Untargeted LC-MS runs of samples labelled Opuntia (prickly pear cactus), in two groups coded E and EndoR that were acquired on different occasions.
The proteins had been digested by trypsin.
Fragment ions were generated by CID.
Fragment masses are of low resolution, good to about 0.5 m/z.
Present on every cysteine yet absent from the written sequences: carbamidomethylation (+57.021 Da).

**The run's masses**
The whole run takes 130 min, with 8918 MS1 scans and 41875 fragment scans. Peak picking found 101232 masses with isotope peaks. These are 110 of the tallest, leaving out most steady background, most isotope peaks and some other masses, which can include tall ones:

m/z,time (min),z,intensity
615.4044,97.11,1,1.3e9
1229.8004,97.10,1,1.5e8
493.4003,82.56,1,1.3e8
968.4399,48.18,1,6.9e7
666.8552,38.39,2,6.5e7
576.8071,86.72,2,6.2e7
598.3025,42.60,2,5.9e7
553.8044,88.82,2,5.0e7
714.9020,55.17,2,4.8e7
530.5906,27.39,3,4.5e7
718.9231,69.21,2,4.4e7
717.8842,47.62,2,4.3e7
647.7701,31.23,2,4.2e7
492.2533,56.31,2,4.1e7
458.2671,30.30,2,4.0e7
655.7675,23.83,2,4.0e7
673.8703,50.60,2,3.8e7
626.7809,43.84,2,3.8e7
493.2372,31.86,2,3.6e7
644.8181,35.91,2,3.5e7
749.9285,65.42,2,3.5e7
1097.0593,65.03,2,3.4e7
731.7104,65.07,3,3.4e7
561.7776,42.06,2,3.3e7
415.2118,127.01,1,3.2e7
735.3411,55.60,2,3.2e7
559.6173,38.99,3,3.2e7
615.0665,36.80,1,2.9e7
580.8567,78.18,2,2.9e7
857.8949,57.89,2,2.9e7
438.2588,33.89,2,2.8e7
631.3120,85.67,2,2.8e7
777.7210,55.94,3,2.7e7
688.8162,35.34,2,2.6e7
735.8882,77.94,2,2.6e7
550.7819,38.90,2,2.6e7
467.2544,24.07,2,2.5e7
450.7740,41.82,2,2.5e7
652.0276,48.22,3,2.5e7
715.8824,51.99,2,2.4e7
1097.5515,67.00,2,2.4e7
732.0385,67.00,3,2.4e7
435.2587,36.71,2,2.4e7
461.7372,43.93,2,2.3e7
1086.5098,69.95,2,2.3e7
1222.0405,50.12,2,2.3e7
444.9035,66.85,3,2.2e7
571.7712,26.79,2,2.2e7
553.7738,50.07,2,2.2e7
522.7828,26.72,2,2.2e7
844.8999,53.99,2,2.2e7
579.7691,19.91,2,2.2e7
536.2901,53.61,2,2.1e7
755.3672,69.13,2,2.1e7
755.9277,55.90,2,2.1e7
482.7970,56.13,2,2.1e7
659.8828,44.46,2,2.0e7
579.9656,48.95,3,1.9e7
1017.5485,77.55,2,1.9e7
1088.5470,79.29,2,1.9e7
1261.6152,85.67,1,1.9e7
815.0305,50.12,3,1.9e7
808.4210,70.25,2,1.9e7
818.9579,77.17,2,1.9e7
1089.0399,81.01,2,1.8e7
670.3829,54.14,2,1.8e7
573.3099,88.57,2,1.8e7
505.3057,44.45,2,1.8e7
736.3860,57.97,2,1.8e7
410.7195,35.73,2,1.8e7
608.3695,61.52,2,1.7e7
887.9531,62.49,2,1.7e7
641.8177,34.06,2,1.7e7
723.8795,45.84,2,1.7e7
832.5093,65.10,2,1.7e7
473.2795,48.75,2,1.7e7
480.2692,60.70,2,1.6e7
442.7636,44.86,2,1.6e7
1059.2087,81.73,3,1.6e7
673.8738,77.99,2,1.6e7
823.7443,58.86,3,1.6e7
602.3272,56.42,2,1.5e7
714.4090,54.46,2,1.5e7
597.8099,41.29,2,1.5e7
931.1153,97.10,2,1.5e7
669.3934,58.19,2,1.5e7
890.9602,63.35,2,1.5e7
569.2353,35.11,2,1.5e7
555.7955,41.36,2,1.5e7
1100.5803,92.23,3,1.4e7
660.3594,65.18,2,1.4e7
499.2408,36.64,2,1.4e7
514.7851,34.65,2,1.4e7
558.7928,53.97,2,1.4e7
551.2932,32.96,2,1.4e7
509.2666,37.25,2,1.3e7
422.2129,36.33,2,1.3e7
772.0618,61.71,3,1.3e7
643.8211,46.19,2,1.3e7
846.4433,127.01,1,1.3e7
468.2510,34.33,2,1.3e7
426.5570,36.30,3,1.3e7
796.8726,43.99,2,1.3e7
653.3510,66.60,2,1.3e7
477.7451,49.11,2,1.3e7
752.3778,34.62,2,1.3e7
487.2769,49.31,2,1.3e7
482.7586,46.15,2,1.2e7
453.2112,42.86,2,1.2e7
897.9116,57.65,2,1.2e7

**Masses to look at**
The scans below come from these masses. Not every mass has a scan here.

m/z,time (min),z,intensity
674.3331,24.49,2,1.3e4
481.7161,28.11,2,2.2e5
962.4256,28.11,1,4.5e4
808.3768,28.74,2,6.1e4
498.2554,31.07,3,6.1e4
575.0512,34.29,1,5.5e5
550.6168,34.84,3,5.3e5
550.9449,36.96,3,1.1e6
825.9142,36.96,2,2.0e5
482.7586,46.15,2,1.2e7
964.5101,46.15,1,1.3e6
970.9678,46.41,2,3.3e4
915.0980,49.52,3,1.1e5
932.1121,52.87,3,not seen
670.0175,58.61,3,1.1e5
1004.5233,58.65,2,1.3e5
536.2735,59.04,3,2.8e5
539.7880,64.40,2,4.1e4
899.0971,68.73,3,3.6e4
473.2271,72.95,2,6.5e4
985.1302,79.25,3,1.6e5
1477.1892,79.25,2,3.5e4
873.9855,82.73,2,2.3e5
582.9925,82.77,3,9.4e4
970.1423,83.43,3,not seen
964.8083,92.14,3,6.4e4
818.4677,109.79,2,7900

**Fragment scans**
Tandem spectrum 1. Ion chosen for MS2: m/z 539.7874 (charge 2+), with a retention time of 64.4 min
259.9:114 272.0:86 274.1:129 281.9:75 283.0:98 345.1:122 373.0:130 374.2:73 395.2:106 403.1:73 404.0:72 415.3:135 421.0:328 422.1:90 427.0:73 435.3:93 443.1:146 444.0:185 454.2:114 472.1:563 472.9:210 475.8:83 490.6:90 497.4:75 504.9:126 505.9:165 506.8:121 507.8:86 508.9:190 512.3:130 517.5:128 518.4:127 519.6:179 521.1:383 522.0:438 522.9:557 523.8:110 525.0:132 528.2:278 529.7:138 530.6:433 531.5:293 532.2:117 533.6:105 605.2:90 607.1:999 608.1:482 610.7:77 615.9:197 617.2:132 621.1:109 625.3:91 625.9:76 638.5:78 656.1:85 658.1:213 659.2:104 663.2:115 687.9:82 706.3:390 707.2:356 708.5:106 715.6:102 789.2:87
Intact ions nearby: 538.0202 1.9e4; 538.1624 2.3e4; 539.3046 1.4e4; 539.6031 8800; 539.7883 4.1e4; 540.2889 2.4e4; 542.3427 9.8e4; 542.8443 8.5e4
Sequence: SGDLVWFVR
Match probability: 95%
Identified fragments:
274.1  y2
421.0  y3
607.1  y4
706.3  y5
259.9  b3
373.0  b4
472.1  b5
658.1  b6
403.1  y3-H2O
530.6  prec-H2O 2+
422.1  y3 isotope
472.9  b5 isotope
608.1  y4 isotope
659.2  b6 isotope

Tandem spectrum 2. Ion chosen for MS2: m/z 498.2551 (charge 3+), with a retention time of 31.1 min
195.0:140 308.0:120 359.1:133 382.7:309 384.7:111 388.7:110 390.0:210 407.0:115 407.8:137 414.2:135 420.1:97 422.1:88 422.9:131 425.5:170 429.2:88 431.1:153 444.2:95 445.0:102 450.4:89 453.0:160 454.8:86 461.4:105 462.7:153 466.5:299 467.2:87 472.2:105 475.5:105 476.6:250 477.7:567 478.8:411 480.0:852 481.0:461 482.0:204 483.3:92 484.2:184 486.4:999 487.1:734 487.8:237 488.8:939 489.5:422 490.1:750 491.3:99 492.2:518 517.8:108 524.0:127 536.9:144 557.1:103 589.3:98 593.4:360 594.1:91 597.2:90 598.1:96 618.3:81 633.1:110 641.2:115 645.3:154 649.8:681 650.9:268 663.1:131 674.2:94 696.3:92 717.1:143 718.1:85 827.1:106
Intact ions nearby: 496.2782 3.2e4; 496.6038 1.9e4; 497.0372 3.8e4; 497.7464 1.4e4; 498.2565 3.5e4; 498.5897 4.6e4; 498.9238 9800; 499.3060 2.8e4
Sequence: GHLLNAGICHLCK
Match probability: 90%
Lower-ranked matches: GHLLNAGLCHLCK - 10%
Identified fragments (first sequence):
420.1  y3
557.1  y4
717.1  y5
444.2  y7 2+
480.0  y8 2+
536.9  y9 2+
593.4  y10 2+
649.8  y11 2+
195.0  b2
388.7  b8 2+
594.1  b11 2+
492.2  prec-H2O 3+
718.1  y5 isotope

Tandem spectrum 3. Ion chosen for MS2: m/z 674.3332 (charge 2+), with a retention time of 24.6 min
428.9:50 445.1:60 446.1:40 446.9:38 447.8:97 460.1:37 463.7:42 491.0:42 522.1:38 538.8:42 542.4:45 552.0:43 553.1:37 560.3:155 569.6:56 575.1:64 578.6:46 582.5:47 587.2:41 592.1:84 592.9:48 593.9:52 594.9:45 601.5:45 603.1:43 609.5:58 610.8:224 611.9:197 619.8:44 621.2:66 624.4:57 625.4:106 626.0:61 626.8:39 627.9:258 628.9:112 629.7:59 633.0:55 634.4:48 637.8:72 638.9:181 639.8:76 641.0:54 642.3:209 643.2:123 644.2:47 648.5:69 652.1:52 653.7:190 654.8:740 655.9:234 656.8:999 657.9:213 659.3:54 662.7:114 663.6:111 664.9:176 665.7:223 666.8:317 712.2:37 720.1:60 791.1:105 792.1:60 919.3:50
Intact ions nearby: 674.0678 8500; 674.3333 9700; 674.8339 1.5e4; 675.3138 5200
Sequence: EVAEQAQM[Oxidation]NALK
Match probability: 98%
Identified fragments:
445.1  y4
592.1  y5
720.1  y6
791.1  y7
919.3  y8
560.3  y10 2+
428.9  b4
627.9  b6
575.1  y5-NH3
628.9  b6 isotope
792.1  y7 isotope

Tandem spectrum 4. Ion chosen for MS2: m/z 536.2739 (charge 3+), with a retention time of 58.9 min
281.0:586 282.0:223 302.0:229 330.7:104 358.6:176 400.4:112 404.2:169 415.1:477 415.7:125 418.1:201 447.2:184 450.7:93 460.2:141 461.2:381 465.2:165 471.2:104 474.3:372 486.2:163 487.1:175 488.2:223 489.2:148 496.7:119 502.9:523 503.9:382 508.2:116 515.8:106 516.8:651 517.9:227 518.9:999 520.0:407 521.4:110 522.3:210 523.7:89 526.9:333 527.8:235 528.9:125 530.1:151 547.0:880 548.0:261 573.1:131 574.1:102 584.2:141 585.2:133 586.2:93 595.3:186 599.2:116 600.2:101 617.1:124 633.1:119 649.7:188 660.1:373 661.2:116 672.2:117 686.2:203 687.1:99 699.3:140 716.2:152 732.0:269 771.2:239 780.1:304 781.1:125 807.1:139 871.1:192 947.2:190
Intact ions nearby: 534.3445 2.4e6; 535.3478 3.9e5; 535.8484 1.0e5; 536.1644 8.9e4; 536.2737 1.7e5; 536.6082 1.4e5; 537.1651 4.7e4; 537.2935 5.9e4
Sequence: not identified

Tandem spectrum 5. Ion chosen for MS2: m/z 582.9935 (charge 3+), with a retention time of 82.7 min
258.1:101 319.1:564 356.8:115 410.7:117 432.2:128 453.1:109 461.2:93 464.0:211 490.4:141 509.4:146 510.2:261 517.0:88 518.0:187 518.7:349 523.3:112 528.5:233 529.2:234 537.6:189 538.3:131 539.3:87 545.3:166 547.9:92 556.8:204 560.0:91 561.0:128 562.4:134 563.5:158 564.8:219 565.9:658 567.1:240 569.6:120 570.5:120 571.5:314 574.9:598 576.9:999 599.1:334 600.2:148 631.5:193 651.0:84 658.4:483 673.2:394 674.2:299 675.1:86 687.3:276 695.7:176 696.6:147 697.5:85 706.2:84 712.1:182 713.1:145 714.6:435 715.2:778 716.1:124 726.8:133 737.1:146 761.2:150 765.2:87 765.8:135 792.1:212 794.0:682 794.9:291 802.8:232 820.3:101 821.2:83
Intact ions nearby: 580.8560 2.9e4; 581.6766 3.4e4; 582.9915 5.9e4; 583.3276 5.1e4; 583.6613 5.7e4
Sequence: AADVEILNTFQLLTAK
Match probability: 99%
Identified fragments:
319.1  y3
432.2  y4
545.3  y5
673.2  y6
820.3  y7
461.2  y8 2+
518.7  y9 2+
574.9  y10 2+
631.5  y11 2+
695.7  y12 2+
802.8  y14 2+
599.1  b6
712.1  b7
537.6  b10 2+
658.4  b12 2+
715.2  b13 2+
765.2  b14 2+
576.9  prec-H2O 3+
600.2  b6 isotope

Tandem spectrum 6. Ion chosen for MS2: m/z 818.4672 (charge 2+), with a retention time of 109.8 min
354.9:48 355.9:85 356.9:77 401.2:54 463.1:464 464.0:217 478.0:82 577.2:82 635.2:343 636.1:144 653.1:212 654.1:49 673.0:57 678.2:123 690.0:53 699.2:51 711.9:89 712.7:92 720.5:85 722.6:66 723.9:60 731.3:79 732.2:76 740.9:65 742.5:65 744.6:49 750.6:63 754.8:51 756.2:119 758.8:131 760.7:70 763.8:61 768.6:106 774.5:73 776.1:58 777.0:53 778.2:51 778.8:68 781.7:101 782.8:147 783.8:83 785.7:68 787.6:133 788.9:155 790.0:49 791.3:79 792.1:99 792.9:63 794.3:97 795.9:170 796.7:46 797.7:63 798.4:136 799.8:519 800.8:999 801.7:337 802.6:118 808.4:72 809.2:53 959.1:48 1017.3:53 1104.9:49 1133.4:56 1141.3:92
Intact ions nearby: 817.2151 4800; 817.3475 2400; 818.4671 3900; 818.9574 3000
Sequence: unidentified

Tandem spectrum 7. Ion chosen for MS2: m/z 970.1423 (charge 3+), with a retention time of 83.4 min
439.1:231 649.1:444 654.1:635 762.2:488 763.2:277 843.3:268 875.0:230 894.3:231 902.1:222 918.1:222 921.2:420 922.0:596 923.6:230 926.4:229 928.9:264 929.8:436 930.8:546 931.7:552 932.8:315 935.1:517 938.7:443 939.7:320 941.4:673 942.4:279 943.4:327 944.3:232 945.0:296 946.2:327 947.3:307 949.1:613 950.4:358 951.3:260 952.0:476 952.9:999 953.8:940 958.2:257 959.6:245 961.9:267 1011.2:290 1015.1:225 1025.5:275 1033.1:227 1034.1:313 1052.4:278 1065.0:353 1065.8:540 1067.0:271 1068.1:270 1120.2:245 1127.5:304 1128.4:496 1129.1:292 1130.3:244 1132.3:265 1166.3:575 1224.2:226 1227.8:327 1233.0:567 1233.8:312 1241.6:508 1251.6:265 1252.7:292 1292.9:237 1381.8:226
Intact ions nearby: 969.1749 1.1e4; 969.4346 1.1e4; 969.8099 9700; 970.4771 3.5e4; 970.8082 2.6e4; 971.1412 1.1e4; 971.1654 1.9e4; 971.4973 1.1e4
Sequence: VLGVADVPSDVATGCM[Oxidation]SSLASILNEVCK
Match probability: 90%
Identified fragments:
649.1  y5
762.2  y6
843.3  y15 2+
928.9  y17 2+
1128.4  y21 2+
654.1  b7
1052.4  b11
938.7  b19 2+
1381.8  b27 2+
1065.0  b22-H2O 2+
763.2  y6 isotope

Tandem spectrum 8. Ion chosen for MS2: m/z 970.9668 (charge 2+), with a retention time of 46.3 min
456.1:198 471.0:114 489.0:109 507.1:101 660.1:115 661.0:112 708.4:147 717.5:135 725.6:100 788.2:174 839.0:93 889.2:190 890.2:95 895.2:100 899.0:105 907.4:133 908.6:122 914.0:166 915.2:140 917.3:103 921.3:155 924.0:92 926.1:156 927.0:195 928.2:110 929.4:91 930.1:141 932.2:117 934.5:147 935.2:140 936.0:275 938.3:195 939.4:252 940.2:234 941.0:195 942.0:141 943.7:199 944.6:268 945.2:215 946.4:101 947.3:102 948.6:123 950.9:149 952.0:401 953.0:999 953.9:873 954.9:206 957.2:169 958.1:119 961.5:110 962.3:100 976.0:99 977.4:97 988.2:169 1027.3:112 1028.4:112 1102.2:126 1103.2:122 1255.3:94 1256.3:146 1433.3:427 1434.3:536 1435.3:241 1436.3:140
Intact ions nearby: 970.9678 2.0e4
Sequence: CGSTTPSFNTVQGM[Oxidation]PLVK as its M+1 isotope
Match probability: 35%
Lower-ranked matches: anything else - 65%
Identified fragments:
456.1  y4
660.1  y6
788.2  y7
988.2  y9
1102.2  y10
1433.3  y13
952.0  b9
489.0  b5-H2O
961.5  prec-H2O 2+

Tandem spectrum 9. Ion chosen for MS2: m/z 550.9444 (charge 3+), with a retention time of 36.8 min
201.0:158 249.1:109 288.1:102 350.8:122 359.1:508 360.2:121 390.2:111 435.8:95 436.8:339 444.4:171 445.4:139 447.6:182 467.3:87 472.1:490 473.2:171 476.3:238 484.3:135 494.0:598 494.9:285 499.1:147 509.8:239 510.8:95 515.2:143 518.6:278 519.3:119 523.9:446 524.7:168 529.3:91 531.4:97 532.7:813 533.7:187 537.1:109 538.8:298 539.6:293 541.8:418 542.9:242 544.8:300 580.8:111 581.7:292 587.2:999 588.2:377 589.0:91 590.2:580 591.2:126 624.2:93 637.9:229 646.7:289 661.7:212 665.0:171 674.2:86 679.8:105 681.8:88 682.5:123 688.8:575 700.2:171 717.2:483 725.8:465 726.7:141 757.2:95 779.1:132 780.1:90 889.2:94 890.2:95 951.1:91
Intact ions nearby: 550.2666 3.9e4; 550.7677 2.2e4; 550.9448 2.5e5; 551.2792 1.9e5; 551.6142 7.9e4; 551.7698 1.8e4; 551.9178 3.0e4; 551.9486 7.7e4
Sequence: AEQAHGANN[Deamidated]GLDIALR
Match probability: 95%
Identified fragments:
288.1  y2
359.1  y3
472.1  y4
587.2  y5
700.2  y6
350.8  y6 2+
757.2  y7
436.8  y8 2+
494.0  y9 2+
529.3  y10 2+
661.7  y13 2+
725.8  y14 2+
201.0  b2
537.1  b5
665.0  b7
390.2  b8 2+
447.6  b9 2+
476.3  b10 2+
532.7  b11 2+
590.2  b12 2+
646.7  b13 2+
544.8  prec-H2O 3+
360.2  y3 isotope
473.2  y4 isotope
588.2  y5 isotope

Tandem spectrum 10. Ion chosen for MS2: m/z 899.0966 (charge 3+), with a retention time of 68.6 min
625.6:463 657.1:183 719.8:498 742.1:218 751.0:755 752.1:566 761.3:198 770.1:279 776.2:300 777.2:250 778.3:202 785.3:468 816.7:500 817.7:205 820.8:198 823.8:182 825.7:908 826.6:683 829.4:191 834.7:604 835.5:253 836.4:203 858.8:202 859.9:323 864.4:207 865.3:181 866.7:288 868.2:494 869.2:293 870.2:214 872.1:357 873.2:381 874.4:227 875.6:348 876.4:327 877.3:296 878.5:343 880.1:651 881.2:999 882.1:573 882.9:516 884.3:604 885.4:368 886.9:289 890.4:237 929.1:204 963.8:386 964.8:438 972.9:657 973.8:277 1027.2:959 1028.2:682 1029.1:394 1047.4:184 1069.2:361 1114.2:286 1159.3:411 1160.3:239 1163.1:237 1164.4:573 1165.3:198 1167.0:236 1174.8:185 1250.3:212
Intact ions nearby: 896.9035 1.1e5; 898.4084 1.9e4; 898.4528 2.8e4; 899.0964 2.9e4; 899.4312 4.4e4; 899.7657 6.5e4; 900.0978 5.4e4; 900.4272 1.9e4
Sequence: AYHEQLSVPEITNSVFEPSSMMAK
Match probability: 85%
Lower-ranked matches: anything else - 15%
Identified fragments:
751.0  y7
880.1  y8
1027.2  y9
884.3  y16 2+
742.1  b6
785.3  b14 2+
834.7  b15 2+
972.9  b17 2+
1028.2  y9 isotope

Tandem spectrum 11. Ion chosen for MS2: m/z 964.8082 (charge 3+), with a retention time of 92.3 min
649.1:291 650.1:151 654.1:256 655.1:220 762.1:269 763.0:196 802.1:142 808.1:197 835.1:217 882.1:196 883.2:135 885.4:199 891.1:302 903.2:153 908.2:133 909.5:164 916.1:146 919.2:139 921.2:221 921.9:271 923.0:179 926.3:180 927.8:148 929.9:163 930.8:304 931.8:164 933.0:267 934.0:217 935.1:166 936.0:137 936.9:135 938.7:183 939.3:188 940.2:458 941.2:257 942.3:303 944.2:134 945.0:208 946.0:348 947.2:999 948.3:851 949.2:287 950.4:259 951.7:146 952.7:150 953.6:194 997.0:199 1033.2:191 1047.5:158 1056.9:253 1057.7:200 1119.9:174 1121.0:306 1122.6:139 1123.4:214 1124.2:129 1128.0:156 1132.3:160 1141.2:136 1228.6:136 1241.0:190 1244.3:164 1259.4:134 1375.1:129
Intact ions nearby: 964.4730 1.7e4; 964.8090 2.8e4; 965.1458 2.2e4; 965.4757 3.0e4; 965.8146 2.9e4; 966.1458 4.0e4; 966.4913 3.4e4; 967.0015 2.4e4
Compared with scan 7, the neutral mass is about 16.00 Da lighter. The peaks in common include scan 7's b7, y5 and y6. Moved by the same mass, divided by the ion's charge: that scan's b19 2+ to 930.8, y21 2+ to 1119.9.
Sequence: VLGVADVPSDVATGCMSSLASILNEVCK
Match probability: 90%
Identified fragments:
649.1  y5
762.1  y6
1033.2  y9
885.4  y16 2+
1119.9  y21 2+
654.1  b7
1123.4  b12
930.8  b19 2+
1122.6  b23 2+
650.1  y5 isotope

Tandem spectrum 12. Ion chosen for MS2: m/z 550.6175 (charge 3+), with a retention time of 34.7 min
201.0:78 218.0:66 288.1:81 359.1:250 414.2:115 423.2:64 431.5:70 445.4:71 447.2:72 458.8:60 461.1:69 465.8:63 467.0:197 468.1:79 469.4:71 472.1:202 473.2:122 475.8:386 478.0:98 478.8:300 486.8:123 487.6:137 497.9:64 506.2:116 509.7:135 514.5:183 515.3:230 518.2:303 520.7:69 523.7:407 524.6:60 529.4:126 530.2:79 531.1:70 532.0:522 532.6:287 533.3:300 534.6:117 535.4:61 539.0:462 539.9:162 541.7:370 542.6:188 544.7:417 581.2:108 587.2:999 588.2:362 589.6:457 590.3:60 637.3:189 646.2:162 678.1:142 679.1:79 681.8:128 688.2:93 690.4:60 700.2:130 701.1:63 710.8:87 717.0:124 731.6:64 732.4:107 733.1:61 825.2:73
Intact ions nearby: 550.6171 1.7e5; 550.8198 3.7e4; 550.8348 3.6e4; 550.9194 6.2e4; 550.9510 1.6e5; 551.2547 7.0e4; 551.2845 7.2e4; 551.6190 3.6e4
Against scan 9, the neutral mass is about 0.98 Da lighter. Shared peaks include scan 9's b2, b9 2+, b10 2+, y2, y3, y4, y5 and y6.
Sequence: AEQAHGANNGLDIALR
Match probability: 90%
Identified fragments:
288.1  y2
359.1  y3
472.1  y4
587.2  y5
700.2  y6
201.0  b2
447.2  b9 2+
475.8  b10 2+
532.0  b11 2+
589.6  b12 2+
646.2  b13 2+
681.8  b14 2+
544.7  prec-H2O 3+
588.2  y5 isotope
701.1  y6 isotope

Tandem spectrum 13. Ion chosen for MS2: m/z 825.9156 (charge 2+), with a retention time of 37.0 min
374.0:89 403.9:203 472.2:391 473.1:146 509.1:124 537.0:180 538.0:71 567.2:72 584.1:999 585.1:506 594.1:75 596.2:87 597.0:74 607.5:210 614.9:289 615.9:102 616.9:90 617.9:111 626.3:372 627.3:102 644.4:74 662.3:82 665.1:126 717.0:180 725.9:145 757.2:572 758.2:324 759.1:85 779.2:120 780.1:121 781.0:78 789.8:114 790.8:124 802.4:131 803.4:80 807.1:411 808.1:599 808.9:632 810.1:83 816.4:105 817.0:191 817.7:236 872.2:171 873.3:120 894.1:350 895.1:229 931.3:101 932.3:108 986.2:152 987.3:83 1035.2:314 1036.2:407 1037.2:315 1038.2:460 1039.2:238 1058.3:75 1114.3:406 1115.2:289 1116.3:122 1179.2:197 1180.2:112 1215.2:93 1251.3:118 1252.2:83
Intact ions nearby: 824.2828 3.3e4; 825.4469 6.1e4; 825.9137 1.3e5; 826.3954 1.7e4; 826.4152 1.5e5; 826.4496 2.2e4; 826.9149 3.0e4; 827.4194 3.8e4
Same neutral mass as scan 9, at another charge and at about the same time. Shared peaks include scan 9's b5, b7, y4, y7 and y14 2+.
Sequence: AEQAHGANN[Deamidated]GLDIALR
Match probability: 95%
Identified fragments:
472.2  y4
757.2  y7
872.2  y8
986.2  y9
1114.3  y11
1251.3  y12
626.3  y12 2+
725.9  y14 2+
537.0  b5
594.1  b6
665.1  b7
779.2  b8
894.1  b9
1179.2  b12
509.1  a5
473.1  y4 isotope
538.0  b5 isotope
758.2  y7 isotope
873.3  y8 isotope
895.1  b9 isotope
987.3  y9 isotope
1115.2  y11 isotope
1180.2  b12 isotope
1252.2  y12 isotope

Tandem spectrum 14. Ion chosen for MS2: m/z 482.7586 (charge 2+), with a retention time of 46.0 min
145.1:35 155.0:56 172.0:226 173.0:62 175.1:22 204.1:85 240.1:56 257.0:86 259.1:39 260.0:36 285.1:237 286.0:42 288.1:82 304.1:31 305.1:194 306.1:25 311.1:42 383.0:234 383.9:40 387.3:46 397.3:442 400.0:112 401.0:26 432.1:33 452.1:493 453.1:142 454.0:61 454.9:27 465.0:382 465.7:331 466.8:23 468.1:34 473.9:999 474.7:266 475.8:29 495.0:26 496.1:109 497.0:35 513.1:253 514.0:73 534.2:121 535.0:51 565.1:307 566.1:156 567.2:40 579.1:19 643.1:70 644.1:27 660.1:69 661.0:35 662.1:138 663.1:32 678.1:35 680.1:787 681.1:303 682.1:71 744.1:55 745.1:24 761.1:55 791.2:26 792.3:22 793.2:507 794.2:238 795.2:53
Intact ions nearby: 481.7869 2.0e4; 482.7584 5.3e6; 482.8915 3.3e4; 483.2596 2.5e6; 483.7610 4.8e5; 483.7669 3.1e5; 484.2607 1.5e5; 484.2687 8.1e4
Sequence: GNLDIFTGK
Match probability: 99%
Identified fragments:
204.1  y2
305.1  y3
452.1  y4
565.1  y5
680.1  y6
793.2  y7
397.3  y7 2+
172.0  b2
285.1  b3
400.0  b4
513.1  b5
660.1  b6
761.1  b7
288.1  y3-NH3
662.1  y6-H2O
155.0  b2-NH3
383.0  b4-NH3
495.0  b5-H2O
496.1  b5-NH3
643.1  b6-NH3
744.1  b7-NH3
257.0  a3
473.9  prec-H2O 2+
383.9  b4-NH3 isotope
401.0  b4 isotope
453.1  y4 isotope
497.0  b5-NH3 isotope
514.0  b5 isotope
644.1  b6-NH3 isotope
661.0  b6 isotope
681.1  y6 isotope
745.1  b7-NH3 isotope
794.2  y7 isotope

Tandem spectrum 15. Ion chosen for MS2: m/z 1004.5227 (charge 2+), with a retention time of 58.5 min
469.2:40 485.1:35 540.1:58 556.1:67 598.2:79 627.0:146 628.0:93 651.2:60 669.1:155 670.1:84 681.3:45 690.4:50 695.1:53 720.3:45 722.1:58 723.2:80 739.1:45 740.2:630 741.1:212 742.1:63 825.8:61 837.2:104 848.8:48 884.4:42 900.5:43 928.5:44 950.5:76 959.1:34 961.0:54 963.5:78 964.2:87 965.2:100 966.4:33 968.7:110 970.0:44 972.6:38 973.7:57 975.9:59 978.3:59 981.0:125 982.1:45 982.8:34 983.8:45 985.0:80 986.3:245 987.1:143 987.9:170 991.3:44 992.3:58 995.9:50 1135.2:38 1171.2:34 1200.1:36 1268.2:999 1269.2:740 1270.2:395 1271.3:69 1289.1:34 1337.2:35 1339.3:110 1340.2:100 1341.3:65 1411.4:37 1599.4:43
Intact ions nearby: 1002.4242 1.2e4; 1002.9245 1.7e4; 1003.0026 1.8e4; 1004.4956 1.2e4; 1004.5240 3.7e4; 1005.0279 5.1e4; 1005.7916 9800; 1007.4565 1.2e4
Sequence: EAAIAAAAAPPPADAPTIFDK
Match probability: 90%
Identified fragments:
720.3  y6
1268.2  y12
1339.3  y13
598.2  b7
669.1  b8
740.2  b9
837.2  b10
651.2  b8-H2O
722.1  b9-H2O
670.1  b8 isotope
741.1  b9 isotope
1269.2  y12 isotope
1340.2  y13 isotope

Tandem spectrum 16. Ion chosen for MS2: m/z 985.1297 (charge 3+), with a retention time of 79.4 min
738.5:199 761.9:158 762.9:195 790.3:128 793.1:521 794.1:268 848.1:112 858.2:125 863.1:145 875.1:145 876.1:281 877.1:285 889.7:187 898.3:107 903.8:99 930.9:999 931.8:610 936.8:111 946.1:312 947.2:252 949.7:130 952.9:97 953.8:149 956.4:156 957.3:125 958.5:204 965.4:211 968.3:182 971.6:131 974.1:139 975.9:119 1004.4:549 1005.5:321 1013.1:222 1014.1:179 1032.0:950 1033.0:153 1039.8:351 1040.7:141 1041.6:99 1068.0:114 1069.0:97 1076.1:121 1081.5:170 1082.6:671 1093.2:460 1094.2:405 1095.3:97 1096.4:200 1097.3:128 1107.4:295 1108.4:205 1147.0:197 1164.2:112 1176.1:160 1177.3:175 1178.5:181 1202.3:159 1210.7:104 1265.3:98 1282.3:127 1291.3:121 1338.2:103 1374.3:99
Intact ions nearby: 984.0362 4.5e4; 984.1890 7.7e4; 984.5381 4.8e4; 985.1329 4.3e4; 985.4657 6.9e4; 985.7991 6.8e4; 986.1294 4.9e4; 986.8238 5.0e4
Sequence: ENNIQYIAFPAISCGVYGYPYDEAAK
Match probability: 90%
Identified fragments:
793.1  y7
1013.1  y9
1176.1  y10
790.3  y14 2+
930.9  y17 2+
1004.4  y18 2+
1039.8  y19 2+
1096.4  y20 2+
761.9  b6
875.1  b7
946.1  b8
1093.2  b9
1374.3  b12
1210.7  b21 2+
858.2  b7-NH3
794.1  y7 isotope
1014.1  y9 isotope
1094.2  b9 isotope

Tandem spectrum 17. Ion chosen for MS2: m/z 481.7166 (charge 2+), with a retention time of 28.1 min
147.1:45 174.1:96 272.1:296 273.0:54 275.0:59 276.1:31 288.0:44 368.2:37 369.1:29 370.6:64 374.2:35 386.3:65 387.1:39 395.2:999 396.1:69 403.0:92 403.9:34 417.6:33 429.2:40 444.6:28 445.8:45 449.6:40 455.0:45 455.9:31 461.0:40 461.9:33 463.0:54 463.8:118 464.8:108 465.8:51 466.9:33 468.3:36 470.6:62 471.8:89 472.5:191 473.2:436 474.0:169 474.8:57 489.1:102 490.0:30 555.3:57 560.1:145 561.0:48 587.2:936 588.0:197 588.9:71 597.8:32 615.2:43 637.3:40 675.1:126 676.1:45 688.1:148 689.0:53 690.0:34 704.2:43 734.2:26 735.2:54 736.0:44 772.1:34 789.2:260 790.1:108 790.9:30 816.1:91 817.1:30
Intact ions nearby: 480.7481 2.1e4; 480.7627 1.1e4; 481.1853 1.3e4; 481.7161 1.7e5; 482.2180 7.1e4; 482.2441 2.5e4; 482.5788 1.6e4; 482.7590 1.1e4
Sequence: [Acetyl]-MNDADVQK
Match probability: 99%
Identified fragments:
147.1  y1
275.0  y2
374.2  y3
489.1  y4
560.1  y5
675.1  y6
789.2  y7
395.2  y7 2+
174.1  b1
288.0  b2
403.0  b3
474.0  b4
688.1  b6
816.1  b7
472.5  prec-H2O 2+
403.9  b3 isotope
490.0  y4 isotope
676.1  y6 isotope
689.0  b6 isotope
790.1  y7 isotope
817.1  b7 isotope

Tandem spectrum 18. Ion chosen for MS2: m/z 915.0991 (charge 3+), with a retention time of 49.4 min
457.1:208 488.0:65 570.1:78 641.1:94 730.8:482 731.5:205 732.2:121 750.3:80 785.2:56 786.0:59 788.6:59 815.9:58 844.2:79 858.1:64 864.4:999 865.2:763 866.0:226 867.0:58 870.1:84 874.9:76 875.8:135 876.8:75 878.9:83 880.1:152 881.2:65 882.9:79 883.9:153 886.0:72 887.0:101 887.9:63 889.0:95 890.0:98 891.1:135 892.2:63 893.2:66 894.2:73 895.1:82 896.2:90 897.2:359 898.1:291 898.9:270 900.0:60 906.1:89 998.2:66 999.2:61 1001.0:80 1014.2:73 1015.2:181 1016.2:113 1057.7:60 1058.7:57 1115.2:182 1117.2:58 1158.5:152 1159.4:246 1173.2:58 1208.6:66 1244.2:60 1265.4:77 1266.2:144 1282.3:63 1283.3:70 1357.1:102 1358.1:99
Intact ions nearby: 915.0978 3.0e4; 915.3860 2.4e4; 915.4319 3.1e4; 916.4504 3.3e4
Sequence: VLDVSNNCIPGLPCQRPTQECER as its M+1 isotope
Match probability: 90%
Identified fragments:
730.8  y11 2+
815.9  y13 2+
864.4  y14 2+
1001.0  y16 2+
1115.2  y18 2+
1158.5  y19 2+

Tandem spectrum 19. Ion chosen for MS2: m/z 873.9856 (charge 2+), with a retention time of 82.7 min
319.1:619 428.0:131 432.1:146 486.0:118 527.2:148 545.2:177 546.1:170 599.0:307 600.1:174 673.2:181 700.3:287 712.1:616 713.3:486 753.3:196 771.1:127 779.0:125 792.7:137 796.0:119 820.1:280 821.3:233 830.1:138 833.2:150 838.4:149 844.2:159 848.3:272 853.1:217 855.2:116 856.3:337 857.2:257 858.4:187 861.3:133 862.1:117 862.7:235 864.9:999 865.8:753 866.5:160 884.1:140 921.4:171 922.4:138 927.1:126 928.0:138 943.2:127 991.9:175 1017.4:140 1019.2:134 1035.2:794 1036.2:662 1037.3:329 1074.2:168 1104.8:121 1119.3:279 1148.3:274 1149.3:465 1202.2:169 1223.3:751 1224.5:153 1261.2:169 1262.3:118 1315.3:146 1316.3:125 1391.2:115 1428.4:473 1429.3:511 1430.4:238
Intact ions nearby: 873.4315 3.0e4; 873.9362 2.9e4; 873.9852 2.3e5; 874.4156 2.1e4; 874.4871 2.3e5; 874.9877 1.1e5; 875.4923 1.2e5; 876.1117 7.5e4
Same neutral mass as scan 5, at another charge and at about the same time. The peaks in common include that scan's b6, b7, y3, y4, y5, y6 and y7.
Sequence: AADVEILNTFQLLTAK
Match probability: 99%
Identified fragments:
319.1  y3
432.1  y4
545.2  y5
673.2  y6
820.1  y7
921.4  y8
1035.2  y9
1148.3  y10
838.4  y15 2+
486.0  b5
599.0  b6
712.1  b7
927.1  b9
1074.2  b10
1202.2  b11
1315.3  b12
1428.4  b13
1017.4  y9-H2O
864.9  prec-H2O 2+
1036.2  y9 isotope
1316.3  b12 isotope
1429.3  b13 isotope

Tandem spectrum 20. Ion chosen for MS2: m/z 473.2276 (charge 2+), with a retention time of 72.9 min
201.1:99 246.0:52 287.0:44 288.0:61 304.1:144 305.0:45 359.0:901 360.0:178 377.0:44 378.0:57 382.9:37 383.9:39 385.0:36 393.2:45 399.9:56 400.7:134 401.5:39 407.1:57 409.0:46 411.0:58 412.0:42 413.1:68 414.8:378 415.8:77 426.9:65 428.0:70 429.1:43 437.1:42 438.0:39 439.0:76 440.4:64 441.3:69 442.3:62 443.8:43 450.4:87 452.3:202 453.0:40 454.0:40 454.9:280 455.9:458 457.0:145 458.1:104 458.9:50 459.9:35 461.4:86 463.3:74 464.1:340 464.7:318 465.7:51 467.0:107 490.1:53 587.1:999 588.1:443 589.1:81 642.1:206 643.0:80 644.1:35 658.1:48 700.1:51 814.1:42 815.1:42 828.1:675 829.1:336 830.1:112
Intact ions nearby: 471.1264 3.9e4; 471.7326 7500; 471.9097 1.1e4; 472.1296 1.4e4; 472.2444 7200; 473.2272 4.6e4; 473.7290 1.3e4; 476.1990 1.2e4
Sequence: TGEAPWWV
Match probability: 65%
Lower-ranked matches: anything else - 35%
Identified fragments:
304.1  y2
490.1  y3
587.1  y4
658.1  y5
288.0  b3
359.0  b4
455.9  b5
642.1  b6
828.1  b7
464.1  prec-H2O 2+
360.0  b4 isotope
457.0  b5 isotope
588.1  y4 isotope
643.0  b6 isotope
829.1  b7 isotope

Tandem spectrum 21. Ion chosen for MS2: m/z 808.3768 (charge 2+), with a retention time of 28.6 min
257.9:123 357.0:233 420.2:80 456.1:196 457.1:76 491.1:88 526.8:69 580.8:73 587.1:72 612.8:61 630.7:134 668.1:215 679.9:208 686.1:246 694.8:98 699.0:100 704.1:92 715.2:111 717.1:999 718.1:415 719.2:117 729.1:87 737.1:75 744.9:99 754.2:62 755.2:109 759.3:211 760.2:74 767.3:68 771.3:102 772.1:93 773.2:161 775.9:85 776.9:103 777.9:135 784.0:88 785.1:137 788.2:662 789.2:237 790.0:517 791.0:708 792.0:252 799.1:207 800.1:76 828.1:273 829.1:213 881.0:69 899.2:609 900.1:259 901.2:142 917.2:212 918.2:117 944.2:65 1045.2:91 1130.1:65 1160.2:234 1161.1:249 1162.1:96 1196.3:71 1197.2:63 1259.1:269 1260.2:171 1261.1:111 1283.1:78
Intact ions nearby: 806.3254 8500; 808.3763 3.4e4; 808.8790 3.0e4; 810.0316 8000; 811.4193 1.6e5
Sequence: DAAVVDQEAPEASGEK
Match probability: 99%
Identified fragments:
420.2  y4
491.1  y5
717.1  y7
788.2  y8
917.2  y9
1045.2  y10
1160.2  y11
580.8  y11 2+
715.2  y14 2+
357.0  b4
456.1  b5
699.0  b7
828.1  b8
899.2  b9
1196.3  b12
881.0  b9-H2O
257.9  b3 or y2-H2O
799.1  prec-H2O 2+
457.1  b5 isotope
718.1  y7 isotope
789.2  y8 isotope
918.2  y9 isotope
1197.2  b12 isotope

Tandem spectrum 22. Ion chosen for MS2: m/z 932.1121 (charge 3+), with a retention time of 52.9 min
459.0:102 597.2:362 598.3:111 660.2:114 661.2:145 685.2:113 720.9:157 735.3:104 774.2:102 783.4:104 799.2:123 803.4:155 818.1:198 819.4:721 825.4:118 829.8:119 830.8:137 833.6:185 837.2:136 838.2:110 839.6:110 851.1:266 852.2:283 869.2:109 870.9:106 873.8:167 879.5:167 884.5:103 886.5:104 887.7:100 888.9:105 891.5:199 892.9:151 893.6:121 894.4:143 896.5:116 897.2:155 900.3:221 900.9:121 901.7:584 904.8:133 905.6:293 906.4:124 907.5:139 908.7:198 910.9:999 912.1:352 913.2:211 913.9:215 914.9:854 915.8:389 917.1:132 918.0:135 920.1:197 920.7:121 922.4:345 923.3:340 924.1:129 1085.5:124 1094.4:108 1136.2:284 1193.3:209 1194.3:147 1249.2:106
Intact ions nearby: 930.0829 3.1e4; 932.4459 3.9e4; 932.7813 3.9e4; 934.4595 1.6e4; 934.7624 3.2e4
Sequence: LESGHEEEM[Oxidation]LTETVGPEHIAEVVSR
Match probability: 60%
Lower-ranked matches: anything else - 40%
Identified fragments:
660.2  y6
1136.2  y10
1193.3  y11
597.2  y11 2+
910.9  b8
829.8  b15 2+
869.2  b16-H2O 2+ or y16 2+
912.1  b8 isotope
1194.3  y11 isotope

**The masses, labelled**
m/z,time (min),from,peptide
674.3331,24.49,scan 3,EVAEQAQM[Oxidation]NALK
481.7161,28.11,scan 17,[Acetyl]-MNDADVQK
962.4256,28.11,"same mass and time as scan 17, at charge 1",[Acetyl]-MNDADVQK
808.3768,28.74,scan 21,DAAVVDQEAPEASGEK
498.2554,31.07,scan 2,GHLLNAGICHLCK
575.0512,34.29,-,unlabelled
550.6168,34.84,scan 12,AEQAHGANNGLDIALR
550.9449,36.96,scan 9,AEQAHGANN[Deamidated]GLDIALR
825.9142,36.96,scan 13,AEQAHGANN[Deamidated]GLDIALR
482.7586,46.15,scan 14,GNLDIFTGK
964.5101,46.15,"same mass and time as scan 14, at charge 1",GNLDIFTGK
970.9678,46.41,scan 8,CGSTTPSFNTVQGM[Oxidation]PLVK as its M+1 isotope (only a guess)
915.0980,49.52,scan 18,VLDVSNNCIPGLPCQRPTQECER as its M+1 isotope
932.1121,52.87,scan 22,LESGHEEEM[Oxidation]LTETVGPEHIAEVVSR (uncertain)
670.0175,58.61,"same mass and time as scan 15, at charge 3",EAAIAAAAAPPPADAPTIFDK
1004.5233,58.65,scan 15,EAAIAAAAAPPPADAPTIFDK
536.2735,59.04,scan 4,unlabelled
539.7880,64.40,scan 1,SGDLVWFVR
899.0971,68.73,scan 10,AYHEQLSVPEITNSVFEPSSMMAK
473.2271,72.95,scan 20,TGEAPWWV (uncertain)
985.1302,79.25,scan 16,ENNIQYIAFPAISCGVYGYPYDEAAK
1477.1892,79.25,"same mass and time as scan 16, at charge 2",ENNIQYIAFPAISCGVYGYPYDEAAK
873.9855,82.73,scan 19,AADVEILNTFQLLTAK
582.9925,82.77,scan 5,AADVEILNTFQLLTAK
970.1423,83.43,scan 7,VLGVADVPSDVATGCM[Oxidation]SSLASILNEVCK
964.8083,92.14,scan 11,VLGVADVPSDVATGCMSSLASILNEVCK
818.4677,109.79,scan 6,unlabelled